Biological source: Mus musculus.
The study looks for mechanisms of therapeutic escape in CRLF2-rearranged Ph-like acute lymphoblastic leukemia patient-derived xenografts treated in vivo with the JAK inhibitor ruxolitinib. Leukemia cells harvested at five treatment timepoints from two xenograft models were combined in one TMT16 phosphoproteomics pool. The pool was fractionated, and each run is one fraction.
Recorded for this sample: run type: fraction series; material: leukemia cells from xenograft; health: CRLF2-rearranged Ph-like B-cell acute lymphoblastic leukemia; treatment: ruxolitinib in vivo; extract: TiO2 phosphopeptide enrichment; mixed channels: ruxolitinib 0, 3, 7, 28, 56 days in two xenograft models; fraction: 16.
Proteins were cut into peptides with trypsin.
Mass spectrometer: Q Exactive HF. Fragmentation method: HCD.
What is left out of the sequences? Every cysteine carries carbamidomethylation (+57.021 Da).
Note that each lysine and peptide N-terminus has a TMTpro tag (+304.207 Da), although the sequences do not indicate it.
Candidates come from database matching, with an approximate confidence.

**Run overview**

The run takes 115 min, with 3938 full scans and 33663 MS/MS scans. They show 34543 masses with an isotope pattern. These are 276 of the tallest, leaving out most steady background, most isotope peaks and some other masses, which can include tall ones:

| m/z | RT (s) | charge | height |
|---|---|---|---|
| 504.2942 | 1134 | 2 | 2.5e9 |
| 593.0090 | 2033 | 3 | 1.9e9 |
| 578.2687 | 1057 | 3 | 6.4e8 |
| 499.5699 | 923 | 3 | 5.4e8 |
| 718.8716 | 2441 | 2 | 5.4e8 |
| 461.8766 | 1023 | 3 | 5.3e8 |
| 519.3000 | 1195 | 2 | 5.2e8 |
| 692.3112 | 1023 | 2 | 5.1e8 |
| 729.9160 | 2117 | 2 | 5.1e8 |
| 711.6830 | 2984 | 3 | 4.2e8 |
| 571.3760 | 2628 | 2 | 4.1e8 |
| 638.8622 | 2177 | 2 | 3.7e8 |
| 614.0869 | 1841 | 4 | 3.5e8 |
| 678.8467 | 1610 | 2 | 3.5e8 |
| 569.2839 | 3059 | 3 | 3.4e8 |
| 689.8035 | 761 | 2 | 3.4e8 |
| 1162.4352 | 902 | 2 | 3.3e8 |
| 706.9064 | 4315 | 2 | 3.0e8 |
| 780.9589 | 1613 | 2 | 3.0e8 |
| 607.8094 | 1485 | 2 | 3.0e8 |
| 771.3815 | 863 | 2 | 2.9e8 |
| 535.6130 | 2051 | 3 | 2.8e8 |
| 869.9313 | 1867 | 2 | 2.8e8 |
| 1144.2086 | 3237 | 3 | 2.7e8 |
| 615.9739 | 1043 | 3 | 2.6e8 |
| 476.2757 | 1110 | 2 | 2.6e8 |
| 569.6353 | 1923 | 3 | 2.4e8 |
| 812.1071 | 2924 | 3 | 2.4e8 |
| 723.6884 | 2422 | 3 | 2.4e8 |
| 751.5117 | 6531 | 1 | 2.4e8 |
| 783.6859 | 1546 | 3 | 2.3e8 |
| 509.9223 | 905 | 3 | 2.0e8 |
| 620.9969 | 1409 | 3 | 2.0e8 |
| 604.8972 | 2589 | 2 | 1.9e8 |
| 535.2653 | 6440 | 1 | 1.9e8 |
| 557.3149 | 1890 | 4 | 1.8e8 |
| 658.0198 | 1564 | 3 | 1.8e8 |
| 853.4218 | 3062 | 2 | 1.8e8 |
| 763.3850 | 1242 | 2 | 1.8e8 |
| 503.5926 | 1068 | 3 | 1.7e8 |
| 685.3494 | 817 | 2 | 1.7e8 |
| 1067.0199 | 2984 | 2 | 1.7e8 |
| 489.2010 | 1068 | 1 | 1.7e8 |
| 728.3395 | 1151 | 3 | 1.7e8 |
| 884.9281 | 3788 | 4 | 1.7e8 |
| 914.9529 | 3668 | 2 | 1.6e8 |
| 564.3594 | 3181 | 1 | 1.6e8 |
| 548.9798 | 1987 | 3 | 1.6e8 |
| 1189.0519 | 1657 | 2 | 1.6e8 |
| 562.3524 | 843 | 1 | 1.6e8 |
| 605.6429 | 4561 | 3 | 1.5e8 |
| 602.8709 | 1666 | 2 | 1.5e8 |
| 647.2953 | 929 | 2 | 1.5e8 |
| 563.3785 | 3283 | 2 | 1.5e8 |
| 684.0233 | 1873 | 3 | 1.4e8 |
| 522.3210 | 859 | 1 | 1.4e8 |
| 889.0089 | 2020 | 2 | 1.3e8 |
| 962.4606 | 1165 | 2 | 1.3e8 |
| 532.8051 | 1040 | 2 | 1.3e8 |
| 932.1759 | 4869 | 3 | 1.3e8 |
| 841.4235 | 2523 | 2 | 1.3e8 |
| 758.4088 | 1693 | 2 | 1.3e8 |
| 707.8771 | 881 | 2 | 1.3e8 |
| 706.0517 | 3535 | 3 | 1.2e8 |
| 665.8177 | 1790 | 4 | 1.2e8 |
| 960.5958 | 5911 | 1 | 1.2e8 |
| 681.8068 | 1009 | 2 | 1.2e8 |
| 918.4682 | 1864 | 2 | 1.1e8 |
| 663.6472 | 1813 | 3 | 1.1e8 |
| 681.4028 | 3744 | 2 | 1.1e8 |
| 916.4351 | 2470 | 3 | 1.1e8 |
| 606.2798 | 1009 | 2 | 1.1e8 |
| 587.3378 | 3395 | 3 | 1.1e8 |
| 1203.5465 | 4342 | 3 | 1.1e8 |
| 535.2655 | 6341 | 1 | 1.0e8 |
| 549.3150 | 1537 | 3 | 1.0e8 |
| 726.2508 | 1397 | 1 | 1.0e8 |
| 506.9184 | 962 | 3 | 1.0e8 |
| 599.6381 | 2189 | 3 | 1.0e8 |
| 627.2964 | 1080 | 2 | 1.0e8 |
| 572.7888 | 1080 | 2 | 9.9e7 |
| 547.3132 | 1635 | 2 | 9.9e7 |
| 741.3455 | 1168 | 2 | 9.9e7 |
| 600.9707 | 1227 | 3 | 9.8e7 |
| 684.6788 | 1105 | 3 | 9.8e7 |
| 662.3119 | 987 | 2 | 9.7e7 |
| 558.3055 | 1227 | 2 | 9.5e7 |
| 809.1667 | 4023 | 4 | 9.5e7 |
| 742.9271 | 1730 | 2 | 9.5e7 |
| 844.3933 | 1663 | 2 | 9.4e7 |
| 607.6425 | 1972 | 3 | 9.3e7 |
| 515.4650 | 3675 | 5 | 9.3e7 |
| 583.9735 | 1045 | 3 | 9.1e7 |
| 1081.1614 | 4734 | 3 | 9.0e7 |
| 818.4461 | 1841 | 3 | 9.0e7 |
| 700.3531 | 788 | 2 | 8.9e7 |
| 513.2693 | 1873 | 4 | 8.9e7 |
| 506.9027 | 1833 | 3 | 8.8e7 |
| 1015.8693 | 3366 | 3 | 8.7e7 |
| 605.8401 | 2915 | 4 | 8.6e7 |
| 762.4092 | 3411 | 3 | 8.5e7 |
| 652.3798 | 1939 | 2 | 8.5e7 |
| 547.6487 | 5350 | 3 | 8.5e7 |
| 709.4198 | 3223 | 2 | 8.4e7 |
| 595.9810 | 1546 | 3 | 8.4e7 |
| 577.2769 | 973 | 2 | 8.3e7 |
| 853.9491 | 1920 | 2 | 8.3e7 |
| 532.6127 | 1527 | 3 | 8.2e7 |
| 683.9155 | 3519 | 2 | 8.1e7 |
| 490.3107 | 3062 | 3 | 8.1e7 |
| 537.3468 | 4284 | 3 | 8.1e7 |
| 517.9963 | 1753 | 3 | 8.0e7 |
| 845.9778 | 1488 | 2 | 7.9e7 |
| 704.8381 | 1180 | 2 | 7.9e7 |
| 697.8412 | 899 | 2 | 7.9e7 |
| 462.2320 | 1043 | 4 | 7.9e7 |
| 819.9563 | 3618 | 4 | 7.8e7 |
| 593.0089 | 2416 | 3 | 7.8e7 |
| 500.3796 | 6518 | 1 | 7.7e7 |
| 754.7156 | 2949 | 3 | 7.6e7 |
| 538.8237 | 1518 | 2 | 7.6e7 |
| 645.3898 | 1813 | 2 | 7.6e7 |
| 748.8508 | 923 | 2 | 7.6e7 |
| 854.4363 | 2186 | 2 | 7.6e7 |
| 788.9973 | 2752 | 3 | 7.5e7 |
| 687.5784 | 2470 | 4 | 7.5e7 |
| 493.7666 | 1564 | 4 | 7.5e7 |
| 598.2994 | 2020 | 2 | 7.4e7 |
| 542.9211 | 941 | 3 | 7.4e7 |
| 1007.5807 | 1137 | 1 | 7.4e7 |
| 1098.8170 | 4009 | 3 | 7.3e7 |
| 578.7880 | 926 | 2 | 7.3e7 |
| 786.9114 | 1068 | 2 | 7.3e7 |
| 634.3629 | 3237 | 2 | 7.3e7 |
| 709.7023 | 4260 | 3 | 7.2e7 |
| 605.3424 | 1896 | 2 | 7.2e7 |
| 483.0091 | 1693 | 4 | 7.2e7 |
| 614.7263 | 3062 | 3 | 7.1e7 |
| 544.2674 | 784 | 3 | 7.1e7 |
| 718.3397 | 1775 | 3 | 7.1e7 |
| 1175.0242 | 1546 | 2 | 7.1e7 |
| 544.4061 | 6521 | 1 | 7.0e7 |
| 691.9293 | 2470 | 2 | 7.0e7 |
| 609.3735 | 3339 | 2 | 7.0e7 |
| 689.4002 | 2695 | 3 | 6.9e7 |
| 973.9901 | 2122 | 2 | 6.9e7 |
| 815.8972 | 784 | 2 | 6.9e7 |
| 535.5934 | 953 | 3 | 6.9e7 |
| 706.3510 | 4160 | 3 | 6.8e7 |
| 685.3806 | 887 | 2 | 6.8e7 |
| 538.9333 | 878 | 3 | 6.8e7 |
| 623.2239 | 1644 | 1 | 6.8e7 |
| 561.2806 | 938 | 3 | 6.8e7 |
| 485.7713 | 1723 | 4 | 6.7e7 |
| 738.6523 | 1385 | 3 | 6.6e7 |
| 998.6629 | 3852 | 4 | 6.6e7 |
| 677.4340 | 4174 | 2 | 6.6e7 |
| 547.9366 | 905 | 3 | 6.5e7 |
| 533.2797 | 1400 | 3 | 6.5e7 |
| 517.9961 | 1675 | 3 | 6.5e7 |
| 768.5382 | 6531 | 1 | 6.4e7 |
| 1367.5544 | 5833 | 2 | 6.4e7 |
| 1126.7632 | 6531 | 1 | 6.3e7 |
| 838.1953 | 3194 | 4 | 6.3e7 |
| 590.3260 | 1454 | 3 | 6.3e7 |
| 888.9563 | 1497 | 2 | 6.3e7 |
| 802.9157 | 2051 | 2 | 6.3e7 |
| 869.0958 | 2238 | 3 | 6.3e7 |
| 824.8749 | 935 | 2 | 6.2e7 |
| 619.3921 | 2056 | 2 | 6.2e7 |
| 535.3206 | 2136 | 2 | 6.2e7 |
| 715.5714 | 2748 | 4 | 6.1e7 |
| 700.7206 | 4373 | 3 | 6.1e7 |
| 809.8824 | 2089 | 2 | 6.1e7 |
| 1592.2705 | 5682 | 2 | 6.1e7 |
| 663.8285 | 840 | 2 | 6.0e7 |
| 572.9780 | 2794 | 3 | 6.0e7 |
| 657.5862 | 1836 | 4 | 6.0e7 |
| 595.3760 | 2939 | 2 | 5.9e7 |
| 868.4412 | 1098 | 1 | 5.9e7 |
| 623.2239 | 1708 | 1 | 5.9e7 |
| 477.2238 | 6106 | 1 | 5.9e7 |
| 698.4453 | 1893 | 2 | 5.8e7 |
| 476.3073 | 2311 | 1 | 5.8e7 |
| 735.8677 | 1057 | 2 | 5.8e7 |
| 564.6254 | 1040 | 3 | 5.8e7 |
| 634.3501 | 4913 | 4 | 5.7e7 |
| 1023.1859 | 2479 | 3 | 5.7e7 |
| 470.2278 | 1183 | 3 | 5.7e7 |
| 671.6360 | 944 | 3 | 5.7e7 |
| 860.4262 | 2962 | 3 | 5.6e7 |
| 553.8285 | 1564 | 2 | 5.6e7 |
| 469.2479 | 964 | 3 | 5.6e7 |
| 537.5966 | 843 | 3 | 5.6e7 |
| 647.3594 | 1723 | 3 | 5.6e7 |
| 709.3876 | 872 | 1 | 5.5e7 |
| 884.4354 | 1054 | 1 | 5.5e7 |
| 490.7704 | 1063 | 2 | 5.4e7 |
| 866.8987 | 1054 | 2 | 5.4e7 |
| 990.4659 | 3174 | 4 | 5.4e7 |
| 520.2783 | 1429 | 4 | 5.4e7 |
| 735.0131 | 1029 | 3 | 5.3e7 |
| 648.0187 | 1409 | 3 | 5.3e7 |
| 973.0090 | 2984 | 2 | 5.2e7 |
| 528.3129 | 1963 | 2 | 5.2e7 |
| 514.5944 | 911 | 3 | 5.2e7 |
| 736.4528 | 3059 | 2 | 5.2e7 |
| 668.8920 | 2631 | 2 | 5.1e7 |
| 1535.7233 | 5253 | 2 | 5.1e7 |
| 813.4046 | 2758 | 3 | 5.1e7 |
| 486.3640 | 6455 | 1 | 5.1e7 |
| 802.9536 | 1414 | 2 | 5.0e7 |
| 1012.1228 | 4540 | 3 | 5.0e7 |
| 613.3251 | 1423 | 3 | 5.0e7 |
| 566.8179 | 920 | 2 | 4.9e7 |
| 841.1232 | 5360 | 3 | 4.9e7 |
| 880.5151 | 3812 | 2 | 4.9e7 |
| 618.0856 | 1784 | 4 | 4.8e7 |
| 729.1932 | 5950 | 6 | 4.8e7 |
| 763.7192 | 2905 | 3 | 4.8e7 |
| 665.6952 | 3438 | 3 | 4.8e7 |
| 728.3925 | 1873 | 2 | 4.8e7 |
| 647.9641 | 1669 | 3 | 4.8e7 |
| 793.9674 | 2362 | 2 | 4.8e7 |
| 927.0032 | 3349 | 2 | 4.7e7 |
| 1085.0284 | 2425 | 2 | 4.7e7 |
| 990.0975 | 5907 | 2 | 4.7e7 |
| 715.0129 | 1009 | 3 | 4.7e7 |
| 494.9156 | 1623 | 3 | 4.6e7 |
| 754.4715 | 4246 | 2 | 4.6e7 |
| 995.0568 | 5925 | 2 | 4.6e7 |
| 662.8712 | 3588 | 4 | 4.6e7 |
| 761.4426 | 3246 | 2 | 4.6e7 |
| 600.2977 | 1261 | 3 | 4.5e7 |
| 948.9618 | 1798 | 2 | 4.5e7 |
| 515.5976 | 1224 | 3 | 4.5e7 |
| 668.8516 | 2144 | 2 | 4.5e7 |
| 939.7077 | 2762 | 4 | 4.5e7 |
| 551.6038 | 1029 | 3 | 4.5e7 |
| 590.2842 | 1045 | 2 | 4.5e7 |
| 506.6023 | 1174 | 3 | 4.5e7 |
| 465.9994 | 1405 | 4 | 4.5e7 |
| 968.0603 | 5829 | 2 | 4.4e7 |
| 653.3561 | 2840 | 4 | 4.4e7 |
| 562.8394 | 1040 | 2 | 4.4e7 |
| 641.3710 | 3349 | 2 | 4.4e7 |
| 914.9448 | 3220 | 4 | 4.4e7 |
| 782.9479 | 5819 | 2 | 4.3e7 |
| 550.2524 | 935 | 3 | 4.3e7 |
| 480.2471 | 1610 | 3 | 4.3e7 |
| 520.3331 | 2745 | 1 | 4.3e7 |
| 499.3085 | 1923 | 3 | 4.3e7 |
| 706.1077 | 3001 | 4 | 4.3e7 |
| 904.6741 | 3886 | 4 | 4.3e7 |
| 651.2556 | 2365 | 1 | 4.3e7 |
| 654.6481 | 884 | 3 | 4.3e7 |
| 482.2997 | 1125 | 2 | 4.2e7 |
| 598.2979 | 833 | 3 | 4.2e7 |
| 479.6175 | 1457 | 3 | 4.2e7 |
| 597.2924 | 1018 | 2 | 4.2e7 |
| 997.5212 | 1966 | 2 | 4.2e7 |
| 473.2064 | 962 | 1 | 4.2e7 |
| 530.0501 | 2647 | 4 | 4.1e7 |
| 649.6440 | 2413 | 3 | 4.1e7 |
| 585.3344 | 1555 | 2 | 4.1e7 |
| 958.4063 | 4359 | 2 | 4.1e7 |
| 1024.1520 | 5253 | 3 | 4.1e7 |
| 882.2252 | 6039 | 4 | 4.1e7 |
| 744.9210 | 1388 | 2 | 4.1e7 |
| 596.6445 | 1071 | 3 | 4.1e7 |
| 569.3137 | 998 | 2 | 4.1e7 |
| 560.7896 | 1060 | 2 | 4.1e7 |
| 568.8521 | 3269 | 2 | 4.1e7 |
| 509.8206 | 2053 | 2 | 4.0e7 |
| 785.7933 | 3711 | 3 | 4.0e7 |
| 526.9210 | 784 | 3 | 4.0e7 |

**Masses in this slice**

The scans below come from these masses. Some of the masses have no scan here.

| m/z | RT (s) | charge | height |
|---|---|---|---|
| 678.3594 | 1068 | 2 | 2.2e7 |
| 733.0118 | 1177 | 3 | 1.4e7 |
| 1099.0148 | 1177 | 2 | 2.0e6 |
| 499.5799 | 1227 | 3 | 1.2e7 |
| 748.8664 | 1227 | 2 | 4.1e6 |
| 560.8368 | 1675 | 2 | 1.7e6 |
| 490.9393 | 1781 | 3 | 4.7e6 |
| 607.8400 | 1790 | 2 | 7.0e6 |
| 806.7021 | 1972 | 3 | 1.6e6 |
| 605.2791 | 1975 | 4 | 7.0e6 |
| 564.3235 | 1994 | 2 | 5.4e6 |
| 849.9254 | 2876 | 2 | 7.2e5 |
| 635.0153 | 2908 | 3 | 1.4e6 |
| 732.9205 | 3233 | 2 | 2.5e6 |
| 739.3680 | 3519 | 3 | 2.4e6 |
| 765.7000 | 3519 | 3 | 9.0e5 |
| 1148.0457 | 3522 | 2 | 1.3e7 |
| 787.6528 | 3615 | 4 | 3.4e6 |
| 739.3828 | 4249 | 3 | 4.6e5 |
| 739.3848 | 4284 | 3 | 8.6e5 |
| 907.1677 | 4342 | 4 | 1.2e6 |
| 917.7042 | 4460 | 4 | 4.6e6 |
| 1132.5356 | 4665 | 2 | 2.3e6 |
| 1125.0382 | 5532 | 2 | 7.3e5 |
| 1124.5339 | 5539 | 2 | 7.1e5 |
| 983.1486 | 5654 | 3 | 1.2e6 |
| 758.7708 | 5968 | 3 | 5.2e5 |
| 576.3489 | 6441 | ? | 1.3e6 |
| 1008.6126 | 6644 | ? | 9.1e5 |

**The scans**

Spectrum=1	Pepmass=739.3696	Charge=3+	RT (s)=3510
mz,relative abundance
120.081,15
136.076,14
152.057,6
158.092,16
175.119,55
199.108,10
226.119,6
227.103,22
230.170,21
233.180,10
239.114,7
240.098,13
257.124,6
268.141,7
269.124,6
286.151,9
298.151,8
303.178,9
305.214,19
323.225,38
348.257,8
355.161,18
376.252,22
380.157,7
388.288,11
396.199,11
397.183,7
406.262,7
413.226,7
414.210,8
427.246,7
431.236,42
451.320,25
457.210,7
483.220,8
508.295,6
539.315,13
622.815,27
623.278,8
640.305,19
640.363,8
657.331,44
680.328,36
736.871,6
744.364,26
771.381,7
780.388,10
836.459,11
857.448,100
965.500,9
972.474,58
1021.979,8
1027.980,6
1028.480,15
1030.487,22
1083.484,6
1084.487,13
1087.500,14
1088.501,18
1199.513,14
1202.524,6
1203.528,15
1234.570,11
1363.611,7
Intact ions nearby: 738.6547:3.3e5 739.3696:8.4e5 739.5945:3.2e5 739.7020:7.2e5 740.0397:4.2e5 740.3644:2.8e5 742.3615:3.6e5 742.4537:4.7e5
Annotated peaks:
175.119  y1
303.178  y2
431.236  y3
657.331  y5
744.364  y6
857.448  y7
972.474  y8
1087.500  y9
1234.570  y10
1363.611  y11
376.252  b1
539.315  b2
640.363  b3
427.246  b5^2+
622.815  b8^2+
680.328  b9^2+
736.871  b10^2+
780.388  b11^2+
158.092  y1-NH3
286.151  y2-NH3
413.226  y3-H2O
414.210  y3-NH3
640.305  y5-NH3
836.459  b5-NH3
965.500  b6-NH3
771.381  b11-H2O^2+
348.257  a1
199.108  int(PE-CO)
227.103  int(PE)
257.124  int(QQ)
355.161  int(PEQ)
483.220  int(PEQQ)
120.081  Imm-F
136.076  Imm-Y
305.214  cleaved tag
1088.501  y9 isotope
Call: AYTGREFDDLSPEQQR [0.99]

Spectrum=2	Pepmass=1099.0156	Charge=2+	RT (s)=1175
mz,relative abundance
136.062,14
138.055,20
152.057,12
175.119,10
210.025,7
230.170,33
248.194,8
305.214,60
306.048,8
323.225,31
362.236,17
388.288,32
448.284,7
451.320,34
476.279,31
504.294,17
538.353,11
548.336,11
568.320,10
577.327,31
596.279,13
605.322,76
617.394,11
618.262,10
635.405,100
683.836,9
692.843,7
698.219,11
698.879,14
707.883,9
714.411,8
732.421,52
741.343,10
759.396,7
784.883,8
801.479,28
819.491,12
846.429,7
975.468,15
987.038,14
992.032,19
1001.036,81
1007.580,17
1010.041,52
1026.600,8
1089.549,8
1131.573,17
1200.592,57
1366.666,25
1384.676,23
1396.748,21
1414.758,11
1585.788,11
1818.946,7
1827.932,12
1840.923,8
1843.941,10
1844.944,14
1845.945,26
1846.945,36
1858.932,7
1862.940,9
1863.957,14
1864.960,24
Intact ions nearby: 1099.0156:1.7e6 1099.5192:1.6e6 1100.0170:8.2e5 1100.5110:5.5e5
Annotated peaks:
451.320  y1
538.353  y2
635.405  y3
362.236  b1
476.279  b2
605.322  b3
759.396  b5
846.429  b6
975.468  b7
1131.573  b8
617.394  y3-H2O
801.479  y5-H3PO4
1200.592  b9-H3PO4
448.284  a2
577.327  a3
305.214  cleaved tag
Call: GNEPGSERS[+79.9663]PS[+79.9663]PSK [0.98]

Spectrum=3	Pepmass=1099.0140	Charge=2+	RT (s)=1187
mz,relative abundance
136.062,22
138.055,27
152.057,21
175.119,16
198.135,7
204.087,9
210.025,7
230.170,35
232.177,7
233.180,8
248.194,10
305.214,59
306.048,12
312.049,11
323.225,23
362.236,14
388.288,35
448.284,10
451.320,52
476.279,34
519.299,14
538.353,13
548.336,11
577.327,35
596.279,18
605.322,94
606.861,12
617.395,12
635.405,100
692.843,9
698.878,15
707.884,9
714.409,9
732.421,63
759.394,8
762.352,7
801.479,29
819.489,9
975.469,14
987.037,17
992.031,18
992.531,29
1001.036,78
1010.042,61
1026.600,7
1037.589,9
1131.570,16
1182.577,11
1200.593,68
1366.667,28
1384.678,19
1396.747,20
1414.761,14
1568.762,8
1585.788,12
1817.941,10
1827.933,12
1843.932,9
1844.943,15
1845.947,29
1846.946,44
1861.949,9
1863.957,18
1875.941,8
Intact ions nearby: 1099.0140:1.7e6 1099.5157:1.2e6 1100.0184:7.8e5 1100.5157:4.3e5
The same precursor as scan 2 and at about the same time. The peaks in common include scan 2's b2, b3, b5, b7, b8, y1, y2 and y3.
Annotated peaks:
451.320  y1
538.353  y2
635.405  y3
362.236  b1
476.279  b2
605.322  b3
759.394  b5
975.469  b7
1131.570  b8
617.395  y3-H2O
801.479  y5-H3PO4
1200.593  b9-H3PO4
448.284  a2
577.327  a3
305.214  cleaved tag
Call: GNEPGSERS[+79.9663]PS[+79.9663]PSK [0.98]

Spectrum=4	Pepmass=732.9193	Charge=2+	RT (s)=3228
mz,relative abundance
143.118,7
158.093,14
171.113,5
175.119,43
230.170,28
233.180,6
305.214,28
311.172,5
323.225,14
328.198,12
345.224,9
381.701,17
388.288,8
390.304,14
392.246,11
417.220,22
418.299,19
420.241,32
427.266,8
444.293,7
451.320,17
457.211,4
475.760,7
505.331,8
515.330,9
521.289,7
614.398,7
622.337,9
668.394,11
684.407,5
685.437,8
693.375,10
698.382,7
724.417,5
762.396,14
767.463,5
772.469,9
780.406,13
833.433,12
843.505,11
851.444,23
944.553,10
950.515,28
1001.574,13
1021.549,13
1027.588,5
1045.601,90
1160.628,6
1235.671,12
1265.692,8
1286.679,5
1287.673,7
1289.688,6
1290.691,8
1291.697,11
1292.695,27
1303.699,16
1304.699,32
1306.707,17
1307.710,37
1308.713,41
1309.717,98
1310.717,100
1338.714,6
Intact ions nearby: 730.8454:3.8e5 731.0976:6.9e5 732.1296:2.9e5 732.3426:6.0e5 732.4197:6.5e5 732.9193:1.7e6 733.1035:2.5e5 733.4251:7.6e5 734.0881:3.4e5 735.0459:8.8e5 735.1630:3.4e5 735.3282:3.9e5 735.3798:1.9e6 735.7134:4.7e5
Annotated peaks:
175.119  y1
345.224  y3
444.293  y4
515.330  y5
614.398  y6
685.437  y7
772.469  y8
843.505  y9
944.553  y10
1045.601  y11
420.241  b1
521.289  b2
622.337  b3
693.375  b4
780.406  b5
851.444  b6
950.515  b7
1021.549  b8
158.093  y1-NH3
328.198  y3-NH3
427.266  y4-NH3
1027.588  y11-H2O
762.396  b5-H2O
833.433  b6-H2O
392.246  a1
305.214  cleaved tag
Call: DTTASAVAVGLR [0.99]

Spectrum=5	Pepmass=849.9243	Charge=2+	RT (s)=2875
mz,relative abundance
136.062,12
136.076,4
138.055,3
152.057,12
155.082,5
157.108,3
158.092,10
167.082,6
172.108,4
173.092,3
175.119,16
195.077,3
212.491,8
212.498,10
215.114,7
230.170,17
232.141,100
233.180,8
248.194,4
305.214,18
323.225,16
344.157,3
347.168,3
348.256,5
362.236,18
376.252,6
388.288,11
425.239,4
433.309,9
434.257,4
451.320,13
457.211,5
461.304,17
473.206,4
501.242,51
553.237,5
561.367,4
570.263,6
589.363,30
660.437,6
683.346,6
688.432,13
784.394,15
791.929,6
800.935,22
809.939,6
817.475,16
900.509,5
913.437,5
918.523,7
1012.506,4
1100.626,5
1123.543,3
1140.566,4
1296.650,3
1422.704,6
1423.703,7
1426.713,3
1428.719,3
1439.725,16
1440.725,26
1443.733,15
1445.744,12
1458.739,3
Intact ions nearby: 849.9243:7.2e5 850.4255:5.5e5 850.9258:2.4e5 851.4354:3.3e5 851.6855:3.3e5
Annotated peaks:
175.119  y1
232.141  y2
347.168  y3
501.242  y5
362.236  b1
461.304  b2
589.363  b3
688.432  b4
817.475  b5
918.523  b6
157.108  y1-H2O
158.092  y1-NH3
215.114  y2-NH3
570.263  y6-H3PO4
683.346  y7-H3PO4
784.394  y8-H3PO4
913.437  y9-H3PO4
1012.506  y10-H3PO4
1140.566  y11-H3PO4
900.509  b6-H2O
1100.626  b8-H3PO4
433.309  a2
561.367  a3
660.437  a4
800.935  p-H3PO4^2+
155.082  int(PG)
305.214  cleaved tag
Call: GVQVETIS[+79.9663]PGDGR [0.99]

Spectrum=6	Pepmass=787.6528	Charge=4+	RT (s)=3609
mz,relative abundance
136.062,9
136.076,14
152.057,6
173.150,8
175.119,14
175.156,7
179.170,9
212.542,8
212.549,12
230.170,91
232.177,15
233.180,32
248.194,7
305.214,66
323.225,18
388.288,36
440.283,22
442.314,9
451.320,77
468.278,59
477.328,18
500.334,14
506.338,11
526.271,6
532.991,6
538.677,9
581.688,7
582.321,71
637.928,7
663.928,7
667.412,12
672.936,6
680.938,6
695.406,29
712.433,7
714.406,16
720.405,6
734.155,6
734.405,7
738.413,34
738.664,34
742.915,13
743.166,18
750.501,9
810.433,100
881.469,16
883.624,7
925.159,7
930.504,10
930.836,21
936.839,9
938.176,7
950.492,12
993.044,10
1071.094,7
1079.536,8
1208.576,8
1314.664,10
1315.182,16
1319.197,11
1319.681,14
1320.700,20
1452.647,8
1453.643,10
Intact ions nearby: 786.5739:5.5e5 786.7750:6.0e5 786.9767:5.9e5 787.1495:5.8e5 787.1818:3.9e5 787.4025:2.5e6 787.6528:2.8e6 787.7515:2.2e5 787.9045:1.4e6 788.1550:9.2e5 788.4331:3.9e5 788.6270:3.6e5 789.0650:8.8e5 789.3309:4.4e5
Annotated peaks:
451.320  y1
883.624  y2
442.314  y2^2+
477.328  y4^3+
532.991  y5^3+
468.278  b1
582.321  b2
695.406  b3
810.433  b4
881.469  b5
950.492  b6-H3PO4
1079.536  b7-H3PO4
1208.576  b8-H3PO4
1452.647  b10-H3PO4
440.283  a1
667.412  a3
136.076  Imm-Y
305.214  cleaved tag
1453.643  b10-H3PO4 isotope
Call: YNLDAS[+79.9663]EEEDS[+79.9663]NKKK isolated at M+1 [0.98]

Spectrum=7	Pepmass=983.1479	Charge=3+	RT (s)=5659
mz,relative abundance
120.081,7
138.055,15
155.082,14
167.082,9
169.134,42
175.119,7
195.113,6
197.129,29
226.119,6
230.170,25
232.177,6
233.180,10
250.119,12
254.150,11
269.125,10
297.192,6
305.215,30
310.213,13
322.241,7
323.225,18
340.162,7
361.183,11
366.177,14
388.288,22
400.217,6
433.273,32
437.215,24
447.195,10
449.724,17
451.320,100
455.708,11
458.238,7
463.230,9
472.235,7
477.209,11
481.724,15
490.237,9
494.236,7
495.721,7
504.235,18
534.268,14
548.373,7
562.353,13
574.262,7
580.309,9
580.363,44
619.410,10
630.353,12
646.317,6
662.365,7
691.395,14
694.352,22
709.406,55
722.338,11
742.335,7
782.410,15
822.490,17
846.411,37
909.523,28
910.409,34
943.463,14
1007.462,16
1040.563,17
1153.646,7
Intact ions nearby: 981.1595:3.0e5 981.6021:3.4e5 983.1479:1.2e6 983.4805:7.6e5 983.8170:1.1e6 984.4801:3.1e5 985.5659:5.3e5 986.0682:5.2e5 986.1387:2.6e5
Annotated peaks:
451.320  y1
580.363  y2
709.406  y3
822.490  y4
909.523  y5
1040.563  y6
1153.646  y7
433.273  b1
580.309  b2
694.352  b3
562.353  y2-H2O
691.395  y3-H2O
630.353  b3-CH4SO
910.409  b5-H3PO4
1007.462  b6-H3PO4
226.119  int(AGP)
254.150  int(GPV)
269.125  int(PGN)
310.213  int(PVI)
340.162  int(PGNA)
366.177  int(PPGN)
437.215  int(PPGNA)
463.230  int(PPPGN)
494.236  int(PPGNAG)
534.268  int(PPPGNA)
305.215  cleaved tag
Call: QM[+15.9949]NM[+15.9949]S[+79.9663]PPPGNAGPVIMSLEEK [0.99]

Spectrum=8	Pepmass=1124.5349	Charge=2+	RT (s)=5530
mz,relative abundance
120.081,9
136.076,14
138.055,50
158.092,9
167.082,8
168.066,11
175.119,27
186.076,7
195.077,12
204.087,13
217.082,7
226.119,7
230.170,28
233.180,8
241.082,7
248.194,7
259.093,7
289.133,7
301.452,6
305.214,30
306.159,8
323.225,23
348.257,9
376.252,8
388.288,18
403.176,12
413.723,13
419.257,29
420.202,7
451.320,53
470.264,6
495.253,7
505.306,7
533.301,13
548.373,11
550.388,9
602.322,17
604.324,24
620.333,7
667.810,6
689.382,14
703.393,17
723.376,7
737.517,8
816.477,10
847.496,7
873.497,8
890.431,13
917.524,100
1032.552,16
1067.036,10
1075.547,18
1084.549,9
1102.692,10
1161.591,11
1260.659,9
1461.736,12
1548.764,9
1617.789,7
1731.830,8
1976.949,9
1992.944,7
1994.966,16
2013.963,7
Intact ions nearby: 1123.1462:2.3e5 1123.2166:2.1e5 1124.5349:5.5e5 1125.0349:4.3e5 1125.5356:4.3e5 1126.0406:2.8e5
Annotated peaks:
175.119  y1
306.159  y2
420.202  y3
604.324  y5
703.393  y6
816.477  y7
917.524  y8
1032.552  y9
1161.591  y10
1260.659  y11
1461.736  y13
1548.764  y14
419.257  b1
533.301  b2
158.092  y1-NH3
289.133  y2-NH3
403.176  y3-NH3
1731.830  y16-H3PO4
602.322  b3-H3PO4
890.431  b6-H3PO4
505.306  a2
1075.547  p-H3PO4^2+
217.082  int(DT)
305.214  cleaved tag
Call: NNS[+79.9663]SSNVEDTIVALNMR [0.50]; NNSS[+79.9663]SNVEDTIVALNMR [0.45]
Too few site-determining ions to place the modification firmly.

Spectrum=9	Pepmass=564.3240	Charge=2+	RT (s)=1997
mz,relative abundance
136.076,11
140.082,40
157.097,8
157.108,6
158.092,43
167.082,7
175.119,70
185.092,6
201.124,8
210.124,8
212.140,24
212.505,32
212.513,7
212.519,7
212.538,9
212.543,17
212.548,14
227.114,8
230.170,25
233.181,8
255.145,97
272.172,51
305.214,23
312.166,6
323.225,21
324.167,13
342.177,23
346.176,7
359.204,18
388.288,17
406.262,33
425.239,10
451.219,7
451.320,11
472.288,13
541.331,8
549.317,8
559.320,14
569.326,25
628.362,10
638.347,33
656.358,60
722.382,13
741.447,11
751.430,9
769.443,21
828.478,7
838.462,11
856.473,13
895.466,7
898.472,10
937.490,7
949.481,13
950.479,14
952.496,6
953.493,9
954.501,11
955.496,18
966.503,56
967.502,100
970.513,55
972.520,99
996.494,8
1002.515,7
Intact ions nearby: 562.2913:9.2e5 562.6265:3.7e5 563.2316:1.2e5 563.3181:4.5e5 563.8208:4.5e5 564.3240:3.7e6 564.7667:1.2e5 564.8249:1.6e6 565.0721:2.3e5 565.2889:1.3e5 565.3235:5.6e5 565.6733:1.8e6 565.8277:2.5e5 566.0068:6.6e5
Annotated peaks:
175.119  y1
272.172  y2
359.204  y3
472.288  y4
559.320  y5
722.382  y6
406.262  b1
569.326  b2
656.358  b3
769.443  b4
856.473  b5
157.108  y1-H2O
158.092  y1-NH3
255.145  y2-NH3
342.177  y3-NH3
638.347  b3-H2O
751.430  b4-H2O
838.462  b5-H2O
541.331  a2
628.362  a3
741.447  a4
828.478  a5
157.097  int(SP-CO)
167.082  int(SP-H2O)
185.092  int(SP)
201.124  int(SL)
451.219  int(YSLS)
136.076  Imm-Y
305.214  cleaved tag
Call: TYSLSPR [0.99]

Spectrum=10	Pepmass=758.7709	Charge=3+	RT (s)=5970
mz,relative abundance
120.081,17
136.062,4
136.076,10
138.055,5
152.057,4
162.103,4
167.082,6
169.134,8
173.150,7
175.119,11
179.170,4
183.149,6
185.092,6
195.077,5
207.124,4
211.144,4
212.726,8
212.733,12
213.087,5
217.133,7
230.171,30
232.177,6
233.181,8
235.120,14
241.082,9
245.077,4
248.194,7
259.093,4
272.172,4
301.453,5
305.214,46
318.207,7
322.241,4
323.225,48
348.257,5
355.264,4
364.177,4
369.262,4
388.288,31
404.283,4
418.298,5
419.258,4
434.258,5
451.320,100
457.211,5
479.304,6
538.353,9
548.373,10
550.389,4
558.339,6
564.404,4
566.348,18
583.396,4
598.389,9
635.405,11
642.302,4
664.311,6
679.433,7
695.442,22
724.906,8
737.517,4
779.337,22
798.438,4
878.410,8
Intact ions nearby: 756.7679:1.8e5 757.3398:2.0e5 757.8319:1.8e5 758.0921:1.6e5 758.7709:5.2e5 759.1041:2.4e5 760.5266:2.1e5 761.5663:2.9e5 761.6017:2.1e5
Annotated peaks:
451.320  y1
566.348  y2
679.433  y3
737.517  b1
369.262  b1^2+
479.304  b3^2+
558.339  b5^2+
724.906  b8^2+
798.438  b9^2+
120.081  Imm-F
136.076  Imm-Y
305.214  cleaved tag
Call: KYGASFGEFIDK [0.99]

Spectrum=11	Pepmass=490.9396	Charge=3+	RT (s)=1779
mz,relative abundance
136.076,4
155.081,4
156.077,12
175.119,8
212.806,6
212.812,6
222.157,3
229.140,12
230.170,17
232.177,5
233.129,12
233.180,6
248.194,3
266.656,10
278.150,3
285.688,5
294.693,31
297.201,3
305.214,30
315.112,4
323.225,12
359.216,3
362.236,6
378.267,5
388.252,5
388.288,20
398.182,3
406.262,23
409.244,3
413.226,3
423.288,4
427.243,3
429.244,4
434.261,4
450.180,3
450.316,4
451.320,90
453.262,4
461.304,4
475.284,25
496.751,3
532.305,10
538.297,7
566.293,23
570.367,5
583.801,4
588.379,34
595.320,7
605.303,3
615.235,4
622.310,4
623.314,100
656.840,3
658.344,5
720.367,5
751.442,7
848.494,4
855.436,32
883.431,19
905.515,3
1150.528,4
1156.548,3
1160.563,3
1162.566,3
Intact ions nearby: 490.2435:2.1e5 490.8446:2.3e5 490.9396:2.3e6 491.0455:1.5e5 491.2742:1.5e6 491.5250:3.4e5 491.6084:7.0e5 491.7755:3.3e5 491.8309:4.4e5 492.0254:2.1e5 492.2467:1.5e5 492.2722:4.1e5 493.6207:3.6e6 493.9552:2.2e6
Annotated peaks:
451.320  y1
588.379  y2
294.693  y2^2+
751.442  y3
848.494  y4
905.515  y5
453.262  y5^2+
406.262  b1
566.293  b2
623.314  b3
720.367  b4
883.431  b5
570.367  y2-H2O
605.303  b3-H2O
378.267  a1
538.297  a2
595.320  a3
855.436  a5
155.081  int(GP)
315.112  int(CGP)
398.182  int(PYH)
136.076  Imm-Y
305.214  cleaved tag
Call: TCGPYHK [0.99]

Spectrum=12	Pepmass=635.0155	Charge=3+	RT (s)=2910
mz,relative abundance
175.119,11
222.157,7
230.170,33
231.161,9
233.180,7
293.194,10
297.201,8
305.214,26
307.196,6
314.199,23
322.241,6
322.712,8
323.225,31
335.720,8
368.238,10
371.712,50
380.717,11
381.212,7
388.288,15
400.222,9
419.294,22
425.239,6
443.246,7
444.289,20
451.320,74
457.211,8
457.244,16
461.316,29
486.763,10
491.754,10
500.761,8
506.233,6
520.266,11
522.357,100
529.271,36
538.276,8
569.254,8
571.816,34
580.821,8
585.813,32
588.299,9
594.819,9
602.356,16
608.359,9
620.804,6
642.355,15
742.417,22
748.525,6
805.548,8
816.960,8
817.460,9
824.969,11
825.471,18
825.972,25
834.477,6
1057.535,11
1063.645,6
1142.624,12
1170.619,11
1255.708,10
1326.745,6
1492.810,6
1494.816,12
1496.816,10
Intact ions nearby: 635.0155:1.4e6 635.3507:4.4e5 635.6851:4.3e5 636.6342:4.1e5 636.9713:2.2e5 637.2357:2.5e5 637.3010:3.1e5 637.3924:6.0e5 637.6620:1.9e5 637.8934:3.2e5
Annotated peaks:
451.320  y1
522.357  y2
748.525  y4
805.548  y5
1063.645  y8
461.316  b1
231.161  b1^2+
506.233  b6^2+
314.199  b3-H3PO4^2+
742.417  b4-H3PO4
371.712  b4-H3PO4^2+
400.222  b5-H3PO4^2+
457.244  b6-H3PO4^2+
500.761  b7-H3PO4^2+
1057.535  b8-H3PO4
529.271  b8-H3PO4^2+
569.254  b8-H2O^2+
1170.619  b9-H3PO4
585.813  b9-H3PO4^2+
642.355  b10-H3PO4^2+
602.356  p-H3PO4^3+
305.214  cleaved tag
Call: RPS[+79.9663]DGNSGLIAK [0.99]

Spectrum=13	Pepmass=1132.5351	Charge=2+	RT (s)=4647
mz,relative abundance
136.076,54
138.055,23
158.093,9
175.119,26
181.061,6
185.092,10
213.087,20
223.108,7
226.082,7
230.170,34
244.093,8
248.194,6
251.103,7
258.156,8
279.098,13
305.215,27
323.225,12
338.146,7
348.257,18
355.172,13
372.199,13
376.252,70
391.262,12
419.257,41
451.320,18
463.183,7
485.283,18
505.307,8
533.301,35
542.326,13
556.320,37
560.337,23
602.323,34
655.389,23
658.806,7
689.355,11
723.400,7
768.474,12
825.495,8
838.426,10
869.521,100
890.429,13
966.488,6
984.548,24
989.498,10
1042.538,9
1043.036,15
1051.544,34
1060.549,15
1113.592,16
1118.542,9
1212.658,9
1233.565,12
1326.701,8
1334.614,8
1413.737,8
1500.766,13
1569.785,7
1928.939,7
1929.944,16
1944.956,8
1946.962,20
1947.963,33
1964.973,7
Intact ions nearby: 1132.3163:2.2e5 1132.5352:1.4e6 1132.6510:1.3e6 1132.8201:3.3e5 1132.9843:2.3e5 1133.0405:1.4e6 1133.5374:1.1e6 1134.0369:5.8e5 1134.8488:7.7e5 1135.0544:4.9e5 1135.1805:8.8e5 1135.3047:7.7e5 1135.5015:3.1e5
Annotated peaks:
175.119  y1
419.257  b1
533.301  b2
158.093  y1-NH3
258.156  y2-CH4SO
372.199  y3-CH4SO
485.283  y4-CH4SO
556.320  y5-CH4SO
655.389  y6-CH4SO
768.474  y7-CH4SO
869.521  y8-CH4SO
984.548  y9-CH4SO
1113.592  y10-CH4SO
1212.658  y11-CH4SO
1326.701  y12-CH4SO
1413.737  y13-CH4SO
1500.766  y14-CH4SO
602.323  b3-H3PO4
689.355  b4-H3PO4
890.429  b6-H3PO4
989.498  b7-H3PO4
1118.542  b8-H3PO4
1233.565  b9-H3PO4
1334.614  b10-H3PO4
391.262  a1
505.307  a2
305.215  cleaved tag
Call: NNS[+79.9663]SSNVEDTIVALNM[+15.9949]R [0.65]; NNSS[+79.9663]SNVEDTIVALNM[+15.9949]R [0.20]; NNSSS[+79.9663]NVEDTIVALNM[+15.9949]R [0.10]
Too few site-determining ions to place the modification firmly.

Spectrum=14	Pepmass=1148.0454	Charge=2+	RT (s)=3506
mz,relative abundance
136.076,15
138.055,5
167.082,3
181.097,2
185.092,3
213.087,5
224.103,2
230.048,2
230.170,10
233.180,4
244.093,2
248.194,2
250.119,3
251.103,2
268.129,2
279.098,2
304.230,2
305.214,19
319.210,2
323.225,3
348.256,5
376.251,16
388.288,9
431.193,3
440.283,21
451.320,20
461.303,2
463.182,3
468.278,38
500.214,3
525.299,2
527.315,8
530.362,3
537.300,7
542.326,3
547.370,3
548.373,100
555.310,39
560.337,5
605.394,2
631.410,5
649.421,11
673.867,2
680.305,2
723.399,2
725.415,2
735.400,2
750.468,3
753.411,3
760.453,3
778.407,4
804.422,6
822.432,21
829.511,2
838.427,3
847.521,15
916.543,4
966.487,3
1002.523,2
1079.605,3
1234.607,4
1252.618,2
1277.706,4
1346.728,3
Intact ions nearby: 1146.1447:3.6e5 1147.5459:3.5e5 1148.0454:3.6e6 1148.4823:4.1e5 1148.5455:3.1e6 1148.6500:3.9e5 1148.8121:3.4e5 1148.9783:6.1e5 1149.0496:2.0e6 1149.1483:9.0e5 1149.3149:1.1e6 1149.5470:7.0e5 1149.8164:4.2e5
Annotated peaks:
451.320  y1
548.373  y2
649.421  y3
750.468  y4
847.521  y5
468.278  b1
555.310  b2
753.411  b4
530.362  y2-H2O
631.410  y3-H2O
829.511  y5-H2O
916.543  y6-H3PO4
1079.605  y7-H3PO4
1277.706  y9-H3PO4
537.300  b2-H2O
735.400  b4-H2O
822.432  b5-H3PO4
440.283  a1
527.315  a2
725.415  a4
167.082  int(SP-H2O)
185.092  int(SP)
136.076  Imm-Y
305.214  cleaved tag
Call: YSPTS[+79.9663]PTYS[+79.9663]PTTPK [0.98]

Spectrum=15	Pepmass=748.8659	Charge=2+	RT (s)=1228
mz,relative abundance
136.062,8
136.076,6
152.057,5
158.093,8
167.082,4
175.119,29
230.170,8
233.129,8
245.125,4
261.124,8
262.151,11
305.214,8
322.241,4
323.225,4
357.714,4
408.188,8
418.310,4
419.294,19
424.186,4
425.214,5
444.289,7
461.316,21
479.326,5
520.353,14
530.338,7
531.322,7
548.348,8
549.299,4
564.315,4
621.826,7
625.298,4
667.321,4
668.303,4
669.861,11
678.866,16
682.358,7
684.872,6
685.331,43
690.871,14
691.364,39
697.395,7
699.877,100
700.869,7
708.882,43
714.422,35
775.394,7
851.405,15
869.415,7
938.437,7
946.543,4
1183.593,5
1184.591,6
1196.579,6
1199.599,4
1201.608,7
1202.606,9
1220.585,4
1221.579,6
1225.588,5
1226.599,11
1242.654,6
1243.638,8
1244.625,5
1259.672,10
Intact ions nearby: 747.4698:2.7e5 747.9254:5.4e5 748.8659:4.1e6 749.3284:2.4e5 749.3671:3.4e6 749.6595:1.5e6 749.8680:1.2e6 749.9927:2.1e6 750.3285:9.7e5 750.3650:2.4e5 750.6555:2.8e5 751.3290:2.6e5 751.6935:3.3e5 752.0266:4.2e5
Annotated peaks:
175.119  y1
262.151  y2
425.214  y3
685.331  y5
461.316  b1
548.348  b2
158.093  y1-NH3
245.125  y2-NH3
408.188  y3-NH3
667.321  y5-H2O
668.303  y5-NH3
851.405  y7-H3PO4
938.437  y8-H3PO4
530.338  b2-H2O
531.322  b2-NH3
714.422  b4-H3PO4
357.714  b4-H3PO4^2+
520.353  a2
699.877  p-H3PO4^2+
233.129  int(PY-CO)
261.124  int(PY)
424.186  int(PYY)
136.076  Imm-Y
305.214  cleaved tag
Call: RSPS[+79.9663]PYYSR [0.99]

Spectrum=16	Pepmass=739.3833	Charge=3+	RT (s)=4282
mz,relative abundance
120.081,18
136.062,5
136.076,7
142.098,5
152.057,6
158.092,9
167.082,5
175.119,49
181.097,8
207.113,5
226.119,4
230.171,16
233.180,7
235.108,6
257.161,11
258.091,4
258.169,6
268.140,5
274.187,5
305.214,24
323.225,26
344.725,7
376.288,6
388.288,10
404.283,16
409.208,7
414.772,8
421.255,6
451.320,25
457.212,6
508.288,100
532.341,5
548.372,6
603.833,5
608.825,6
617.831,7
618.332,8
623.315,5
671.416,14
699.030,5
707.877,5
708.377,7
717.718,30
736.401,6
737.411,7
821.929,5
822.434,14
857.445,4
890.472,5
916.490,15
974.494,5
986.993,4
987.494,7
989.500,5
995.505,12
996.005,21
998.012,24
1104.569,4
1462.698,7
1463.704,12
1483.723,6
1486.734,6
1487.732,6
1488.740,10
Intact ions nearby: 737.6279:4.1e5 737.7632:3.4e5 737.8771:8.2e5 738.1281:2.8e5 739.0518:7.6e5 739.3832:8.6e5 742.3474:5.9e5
Annotated peaks:
175.119  y1
274.187  y2
421.255  y3
508.288  y4
623.315  y5
736.401  y6
404.283  b1
532.341  b2
344.725  b3^2+
617.831  b8^2+
158.092  y1-NH3
257.161  y2-NH3
916.490  y8-CH4SO
1104.569  y10-CH4SO
1462.698  y13-CH4SO
671.416  b3-NH3
608.825  b8-H2O^2+
376.288  a1
120.081  Imm-F
305.214  cleaved tag
618.332  b8^2+ isotope
737.411  y6 isotope
1463.704  y13-CH4SO isotope
Call: VQRPCTSTPM[+15.9949]IDSFVR isolated at M+2 [0.90]; VQRPCTSTP[+15.9949]MIDSFVR isolated at M+2 [0.05]
Too few site-determining ions to place the modification firmly.

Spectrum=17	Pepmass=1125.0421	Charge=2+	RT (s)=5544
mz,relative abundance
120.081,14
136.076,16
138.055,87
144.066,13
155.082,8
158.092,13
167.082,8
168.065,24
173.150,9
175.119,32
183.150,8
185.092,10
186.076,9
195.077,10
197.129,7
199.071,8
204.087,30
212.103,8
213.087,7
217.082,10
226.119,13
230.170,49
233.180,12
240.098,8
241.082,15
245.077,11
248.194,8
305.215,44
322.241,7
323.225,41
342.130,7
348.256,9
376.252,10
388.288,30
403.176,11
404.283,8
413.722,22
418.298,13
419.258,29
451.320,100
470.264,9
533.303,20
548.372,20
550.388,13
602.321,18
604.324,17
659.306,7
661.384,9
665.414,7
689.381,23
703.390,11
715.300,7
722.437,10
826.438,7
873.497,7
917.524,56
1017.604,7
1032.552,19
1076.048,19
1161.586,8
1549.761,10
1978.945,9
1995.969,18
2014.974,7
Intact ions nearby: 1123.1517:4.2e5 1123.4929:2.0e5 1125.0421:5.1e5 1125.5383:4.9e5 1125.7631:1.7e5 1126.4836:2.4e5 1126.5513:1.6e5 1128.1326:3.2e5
Annotated peaks:
175.119  y1
604.324  y5
703.390  y6
917.524  y8
1032.552  y9
1161.586  y10
419.258  b1
533.303  b2
158.092  y1-NH3
403.176  y3-NH3
602.321  b3-H3PO4
305.215  cleaved tag
Call: NNS[+79.9663]SSNVEDTIVALNMR isolated at M+1 [0.60]; NNSS[+79.9663]SNVEDTIVALNMR isolated at M+1 [0.20]; NNSSS[+79.9663]NVEDTIVALNMR isolated at M+1 [0.10]
Too few site-determining ions to place the modification firmly.

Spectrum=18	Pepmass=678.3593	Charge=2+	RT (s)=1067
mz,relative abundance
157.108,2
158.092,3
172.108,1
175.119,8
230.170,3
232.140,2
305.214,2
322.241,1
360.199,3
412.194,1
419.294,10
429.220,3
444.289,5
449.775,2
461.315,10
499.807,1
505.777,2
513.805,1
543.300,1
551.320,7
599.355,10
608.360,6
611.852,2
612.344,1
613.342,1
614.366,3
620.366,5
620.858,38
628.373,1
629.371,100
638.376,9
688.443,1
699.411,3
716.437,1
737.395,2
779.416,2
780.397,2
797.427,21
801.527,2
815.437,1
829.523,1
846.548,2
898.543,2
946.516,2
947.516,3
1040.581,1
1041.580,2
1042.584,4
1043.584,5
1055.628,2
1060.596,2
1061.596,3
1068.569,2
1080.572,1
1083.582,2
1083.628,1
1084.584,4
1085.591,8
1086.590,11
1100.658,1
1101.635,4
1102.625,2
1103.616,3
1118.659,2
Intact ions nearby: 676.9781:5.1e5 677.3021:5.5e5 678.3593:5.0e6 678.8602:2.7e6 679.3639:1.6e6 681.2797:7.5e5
Annotated peaks:
175.119  y1
232.140  y2
360.199  y3
461.315  b1
716.437  b4
829.523  b5
157.108  y1-H2O
158.092  y1-NH3
429.220  y4-H3PO4
613.342  y6-H3PO4
797.427  y8-H3PO4
628.373  b3-NH3
699.411  b4-NH3
898.543  b6-H3PO4
449.775  b6-H3PO4^2+
513.805  b7-H3PO4^2+
1083.628  b8-H3PO4
688.443  a4
801.527  a5
629.371  p-H3PO4^2+
305.214  cleaved tag
Call: RPSALS[+79.9663]QGR [0.98]

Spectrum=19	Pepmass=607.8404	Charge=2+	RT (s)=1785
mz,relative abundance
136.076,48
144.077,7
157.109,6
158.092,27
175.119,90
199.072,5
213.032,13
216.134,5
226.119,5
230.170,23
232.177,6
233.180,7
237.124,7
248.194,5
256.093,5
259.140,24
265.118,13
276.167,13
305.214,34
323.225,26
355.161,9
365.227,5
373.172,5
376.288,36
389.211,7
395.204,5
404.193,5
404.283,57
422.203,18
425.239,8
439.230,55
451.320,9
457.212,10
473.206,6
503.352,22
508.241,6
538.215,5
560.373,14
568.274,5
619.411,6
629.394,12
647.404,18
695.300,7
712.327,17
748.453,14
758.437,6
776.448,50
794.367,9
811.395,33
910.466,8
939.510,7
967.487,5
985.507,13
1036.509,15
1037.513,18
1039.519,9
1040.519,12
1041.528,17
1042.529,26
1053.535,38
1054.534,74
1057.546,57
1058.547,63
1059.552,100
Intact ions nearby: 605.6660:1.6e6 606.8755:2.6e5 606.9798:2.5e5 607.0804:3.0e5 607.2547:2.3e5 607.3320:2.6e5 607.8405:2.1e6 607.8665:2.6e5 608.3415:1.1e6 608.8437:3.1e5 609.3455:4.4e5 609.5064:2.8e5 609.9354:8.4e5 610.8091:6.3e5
Annotated peaks:
175.119  y1
276.167  y2
439.230  y3
568.274  y4
712.327  y6
811.395  y7
404.283  b1
503.352  b2
560.373  b3
647.404  b4
776.448  b5
939.510  b6
157.109  y1-H2O
158.092  y1-NH3
259.140  y2-NH3
422.203  y3-NH3
695.300  y6-NH3
794.367  y7-NH3
629.394  b4-H2O
758.437  b5-H2O
376.288  a1
619.411  a4
748.453  a5
237.124  int(YT-CO)
265.118  int(YT)
373.172  int(VGSE)
136.076  Imm-Y
305.214  cleaved tag
Call: VVGSEYTR [0.99]

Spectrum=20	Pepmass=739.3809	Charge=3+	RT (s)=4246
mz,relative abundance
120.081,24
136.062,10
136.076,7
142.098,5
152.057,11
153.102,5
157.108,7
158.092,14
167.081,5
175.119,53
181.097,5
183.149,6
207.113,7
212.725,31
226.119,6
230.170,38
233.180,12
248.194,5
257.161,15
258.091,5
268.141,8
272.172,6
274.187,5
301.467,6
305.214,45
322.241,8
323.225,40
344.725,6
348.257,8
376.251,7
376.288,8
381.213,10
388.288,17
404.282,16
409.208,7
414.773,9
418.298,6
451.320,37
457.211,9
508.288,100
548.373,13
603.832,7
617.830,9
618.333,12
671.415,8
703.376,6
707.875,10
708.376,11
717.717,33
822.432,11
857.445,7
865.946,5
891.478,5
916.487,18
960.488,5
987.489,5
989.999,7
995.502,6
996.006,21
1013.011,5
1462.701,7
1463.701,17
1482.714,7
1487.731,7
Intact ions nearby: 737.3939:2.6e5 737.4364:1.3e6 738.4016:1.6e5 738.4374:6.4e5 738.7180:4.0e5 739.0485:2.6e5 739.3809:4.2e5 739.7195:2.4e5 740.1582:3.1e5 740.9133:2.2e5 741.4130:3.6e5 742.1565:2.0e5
Annotated peaks:
175.119  y1
274.187  y2
508.288  y4
404.282  b1
344.725  b3^2+
617.830  b8^2+
157.108  y1-H2O
158.092  y1-NH3
257.161  y2-NH3
916.487  y8-CH4SO
1462.701  y13-CH4SO
671.415  b3-NH3
376.288  a1
120.081  Imm-F
305.214  cleaved tag
618.333  b8^2+ isotope
1463.701  y13-CH4SO isotope
Call: VQRPCTSTPM[+15.9949]IDSFVR isolated at M+2 [0.60]

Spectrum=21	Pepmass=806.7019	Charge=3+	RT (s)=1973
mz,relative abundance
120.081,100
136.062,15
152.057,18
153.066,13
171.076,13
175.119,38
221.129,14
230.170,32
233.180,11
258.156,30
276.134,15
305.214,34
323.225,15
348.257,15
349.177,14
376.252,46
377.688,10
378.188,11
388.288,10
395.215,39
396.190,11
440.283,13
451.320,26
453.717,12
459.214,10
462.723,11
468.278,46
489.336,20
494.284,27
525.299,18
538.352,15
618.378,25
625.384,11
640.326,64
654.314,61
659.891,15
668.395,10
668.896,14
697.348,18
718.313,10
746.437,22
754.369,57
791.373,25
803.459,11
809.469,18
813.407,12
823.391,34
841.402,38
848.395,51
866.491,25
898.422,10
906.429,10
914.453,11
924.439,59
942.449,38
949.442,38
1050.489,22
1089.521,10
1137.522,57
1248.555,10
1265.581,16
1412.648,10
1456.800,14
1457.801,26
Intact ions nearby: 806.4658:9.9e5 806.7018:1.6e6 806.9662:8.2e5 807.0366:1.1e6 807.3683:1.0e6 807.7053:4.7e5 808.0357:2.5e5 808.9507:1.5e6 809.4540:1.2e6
Annotated peaks:
175.119  y1
459.214  y3
718.313  y5
468.278  b1
525.299  b2
640.326  b3
697.348  b4
754.369  b5
841.402  b6
942.449  b7
1089.521  b8
258.156  y2-CH4SO
153.066  y2-NH3^2+
395.215  y3-CH4SO
494.284  y4-CH4SO
654.314  y5-CH4SO
791.373  y6-CH4SO
848.395  y7-CH4SO
949.442  y8-CH4SO
1050.489  y9-CH4SO
1137.522  y10-CH4SO
1265.581  y11-CH4SO
1412.648  y12-CH4SO
823.391  b6-H2O
924.439  b7-H2O
440.283  a1
813.407  a6
914.453  a7
120.081  Imm-F
305.214  cleaved tag
Call: YGDGGSTFQSTTGHCVHM[+15.9949]R [0.99]

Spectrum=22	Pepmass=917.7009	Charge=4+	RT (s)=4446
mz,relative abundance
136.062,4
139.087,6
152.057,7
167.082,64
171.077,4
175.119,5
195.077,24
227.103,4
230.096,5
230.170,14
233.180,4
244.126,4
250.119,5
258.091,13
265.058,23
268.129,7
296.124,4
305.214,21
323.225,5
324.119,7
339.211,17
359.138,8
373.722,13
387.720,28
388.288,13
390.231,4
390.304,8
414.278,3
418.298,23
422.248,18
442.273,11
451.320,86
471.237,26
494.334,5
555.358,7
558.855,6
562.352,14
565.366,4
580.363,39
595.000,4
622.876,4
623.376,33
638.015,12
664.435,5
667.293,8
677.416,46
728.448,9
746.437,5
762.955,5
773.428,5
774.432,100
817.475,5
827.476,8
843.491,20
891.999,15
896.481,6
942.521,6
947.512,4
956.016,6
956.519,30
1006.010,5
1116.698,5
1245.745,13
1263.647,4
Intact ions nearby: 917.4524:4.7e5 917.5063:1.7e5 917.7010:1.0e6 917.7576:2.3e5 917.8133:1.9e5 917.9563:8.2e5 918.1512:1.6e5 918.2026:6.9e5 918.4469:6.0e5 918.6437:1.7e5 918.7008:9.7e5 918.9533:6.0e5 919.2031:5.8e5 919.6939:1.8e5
Annotated peaks:
451.320  y1
580.363  y2
677.416  y3
339.211  y3^2+
471.237  y5^2+
442.273  b1
555.358  b2
494.334  b3^2+
1116.698  b4
558.855  b4^2+
1245.745  b5
623.376  b5^2+
728.448  b7^2+
562.352  y2-H2O
746.437  y4-H3PO4
373.722  y4-H3PO4^2+
843.491  y5-H3PO4
422.248  y5-H3PO4^2+
762.955  b8-H3PO4^2+
827.476  b9-H3PO4^2+
891.999  b10-H3PO4^2+
956.519  b11-H3PO4^2+
414.278  a1
227.103  int(EP)
230.096  int(PC-CO)
258.091  int(PC)
265.058  int(PS[+79.9663])
359.138  int(PCT)
305.214  cleaved tag
Call: HIKEEPLS[+79.9663]EEEPCTSTAVPS[+79.9663]PEK isolated at M+1 [0.98]

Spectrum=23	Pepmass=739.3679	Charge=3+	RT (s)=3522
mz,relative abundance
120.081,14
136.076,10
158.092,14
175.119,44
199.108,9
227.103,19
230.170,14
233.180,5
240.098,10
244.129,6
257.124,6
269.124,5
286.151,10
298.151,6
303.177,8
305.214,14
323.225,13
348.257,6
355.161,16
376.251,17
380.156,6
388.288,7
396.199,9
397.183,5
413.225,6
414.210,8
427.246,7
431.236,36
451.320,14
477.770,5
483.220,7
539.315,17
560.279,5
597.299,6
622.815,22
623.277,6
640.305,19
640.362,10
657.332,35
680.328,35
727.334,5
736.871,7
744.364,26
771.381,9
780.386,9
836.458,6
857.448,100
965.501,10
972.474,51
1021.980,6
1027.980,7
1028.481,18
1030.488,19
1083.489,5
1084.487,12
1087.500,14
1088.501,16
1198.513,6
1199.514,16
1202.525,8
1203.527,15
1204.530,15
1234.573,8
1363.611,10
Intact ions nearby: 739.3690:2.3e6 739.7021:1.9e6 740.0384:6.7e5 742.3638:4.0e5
Same precursor as scan 1 and at about the same time. Shared peaks include that scan's y3, y5, y6, y7, y8, y9, y10 and y11.
Annotated peaks:
175.119  y1
303.177  y2
431.236  y3
560.279  y4
657.332  y5
744.364  y6
857.448  y7
972.474  y8
1087.500  y9
1234.573  y10
1363.611  y11
376.251  b1
539.315  b2
640.362  b3
427.246  b5^2+
622.815  b8^2+
680.328  b9^2+
736.871  b10^2+
780.386  b11^2+
158.092  y1-NH3
286.151  y2-NH3
413.225  y3-H2O
414.210  y3-NH3
640.305  y5-NH3
727.334  y6-NH3
836.458  b5-NH3
965.501  b6-NH3
771.381  b11-H2O^2+
348.257  a1
199.108  int(PE-CO)
227.103  int(PE)
257.124  int(QQ)
355.161  int(PEQ)
483.220  int(PEQQ)
120.081  Imm-F
136.076  Imm-Y
305.214  cleaved tag
1088.501  y9 isotope
Call: AYTGREFDDLSPEQQR [0.99]

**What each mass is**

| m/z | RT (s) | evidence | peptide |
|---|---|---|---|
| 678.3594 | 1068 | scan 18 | RPSALS[+79.9663]QGR |
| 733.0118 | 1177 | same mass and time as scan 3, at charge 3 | GNEPGSERS[+79.9663]PS[+79.9663]PSK |
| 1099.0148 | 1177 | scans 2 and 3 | GNEPGSERS[+79.9663]PS[+79.9663]PSK |
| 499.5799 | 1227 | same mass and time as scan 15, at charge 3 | RSPS[+79.9663]PYYSR |
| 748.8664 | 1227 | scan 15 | RSPS[+79.9663]PYYSR |
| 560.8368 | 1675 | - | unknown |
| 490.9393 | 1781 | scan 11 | TCGPYHK |
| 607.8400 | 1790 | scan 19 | VVGSEYTR |
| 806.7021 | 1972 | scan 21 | YGDGGSTFQSTTGHCVHM[+15.9949]R |
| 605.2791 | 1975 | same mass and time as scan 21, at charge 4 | YGDGGSTFQSTTGHCVHM[+15.9949]R |
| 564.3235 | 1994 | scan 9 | TYSLSPR |
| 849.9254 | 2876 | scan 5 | GVQVETIS[+79.9663]PGDGR |
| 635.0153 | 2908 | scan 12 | RPS[+79.9663]DGNSGLIAK |
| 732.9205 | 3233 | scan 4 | DTTASAVAVGLR |
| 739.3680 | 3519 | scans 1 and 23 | AYTGREFDDLSPEQQR |
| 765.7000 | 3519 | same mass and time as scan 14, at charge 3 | YSPTS[+79.9663]PTYS[+79.9663]PTTPK |
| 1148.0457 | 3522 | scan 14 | YSPTS[+79.9663]PTYS[+79.9663]PTTPK |
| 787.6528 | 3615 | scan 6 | YNLDAS[+79.9663]EEEDS[+79.9663]NKKK isolated at M+1 |
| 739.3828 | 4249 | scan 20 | VQRPCTSTPM[+15.9949]IDSFVR isolated at M+2 (uncertain) |
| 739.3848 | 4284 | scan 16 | VQRPCTSTPM[+15.9949]IDSFVR isolated at M+2 (site uncertain) |
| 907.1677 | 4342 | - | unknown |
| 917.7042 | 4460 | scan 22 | HIKEEPLS[+79.9663]EEEPCTSTAVPS[+79.9663]PEK isolated at M+1 |
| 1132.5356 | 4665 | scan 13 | NNS[+79.9663]SSNVEDTIVALNM[+15.9949]R (site uncertain) |
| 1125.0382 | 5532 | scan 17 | NNS[+79.9663]SSNVEDTIVALNMR isolated at M+1 (site uncertain) |
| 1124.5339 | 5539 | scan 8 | NNS[+79.9663]SSNVEDTIVALNMR (site uncertain) |
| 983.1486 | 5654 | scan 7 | QM[+15.9949]NM[+15.9949]S[+79.9663]PPPGNAGPVIMSLEEK |
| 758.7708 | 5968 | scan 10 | KYGASFGEFIDK |
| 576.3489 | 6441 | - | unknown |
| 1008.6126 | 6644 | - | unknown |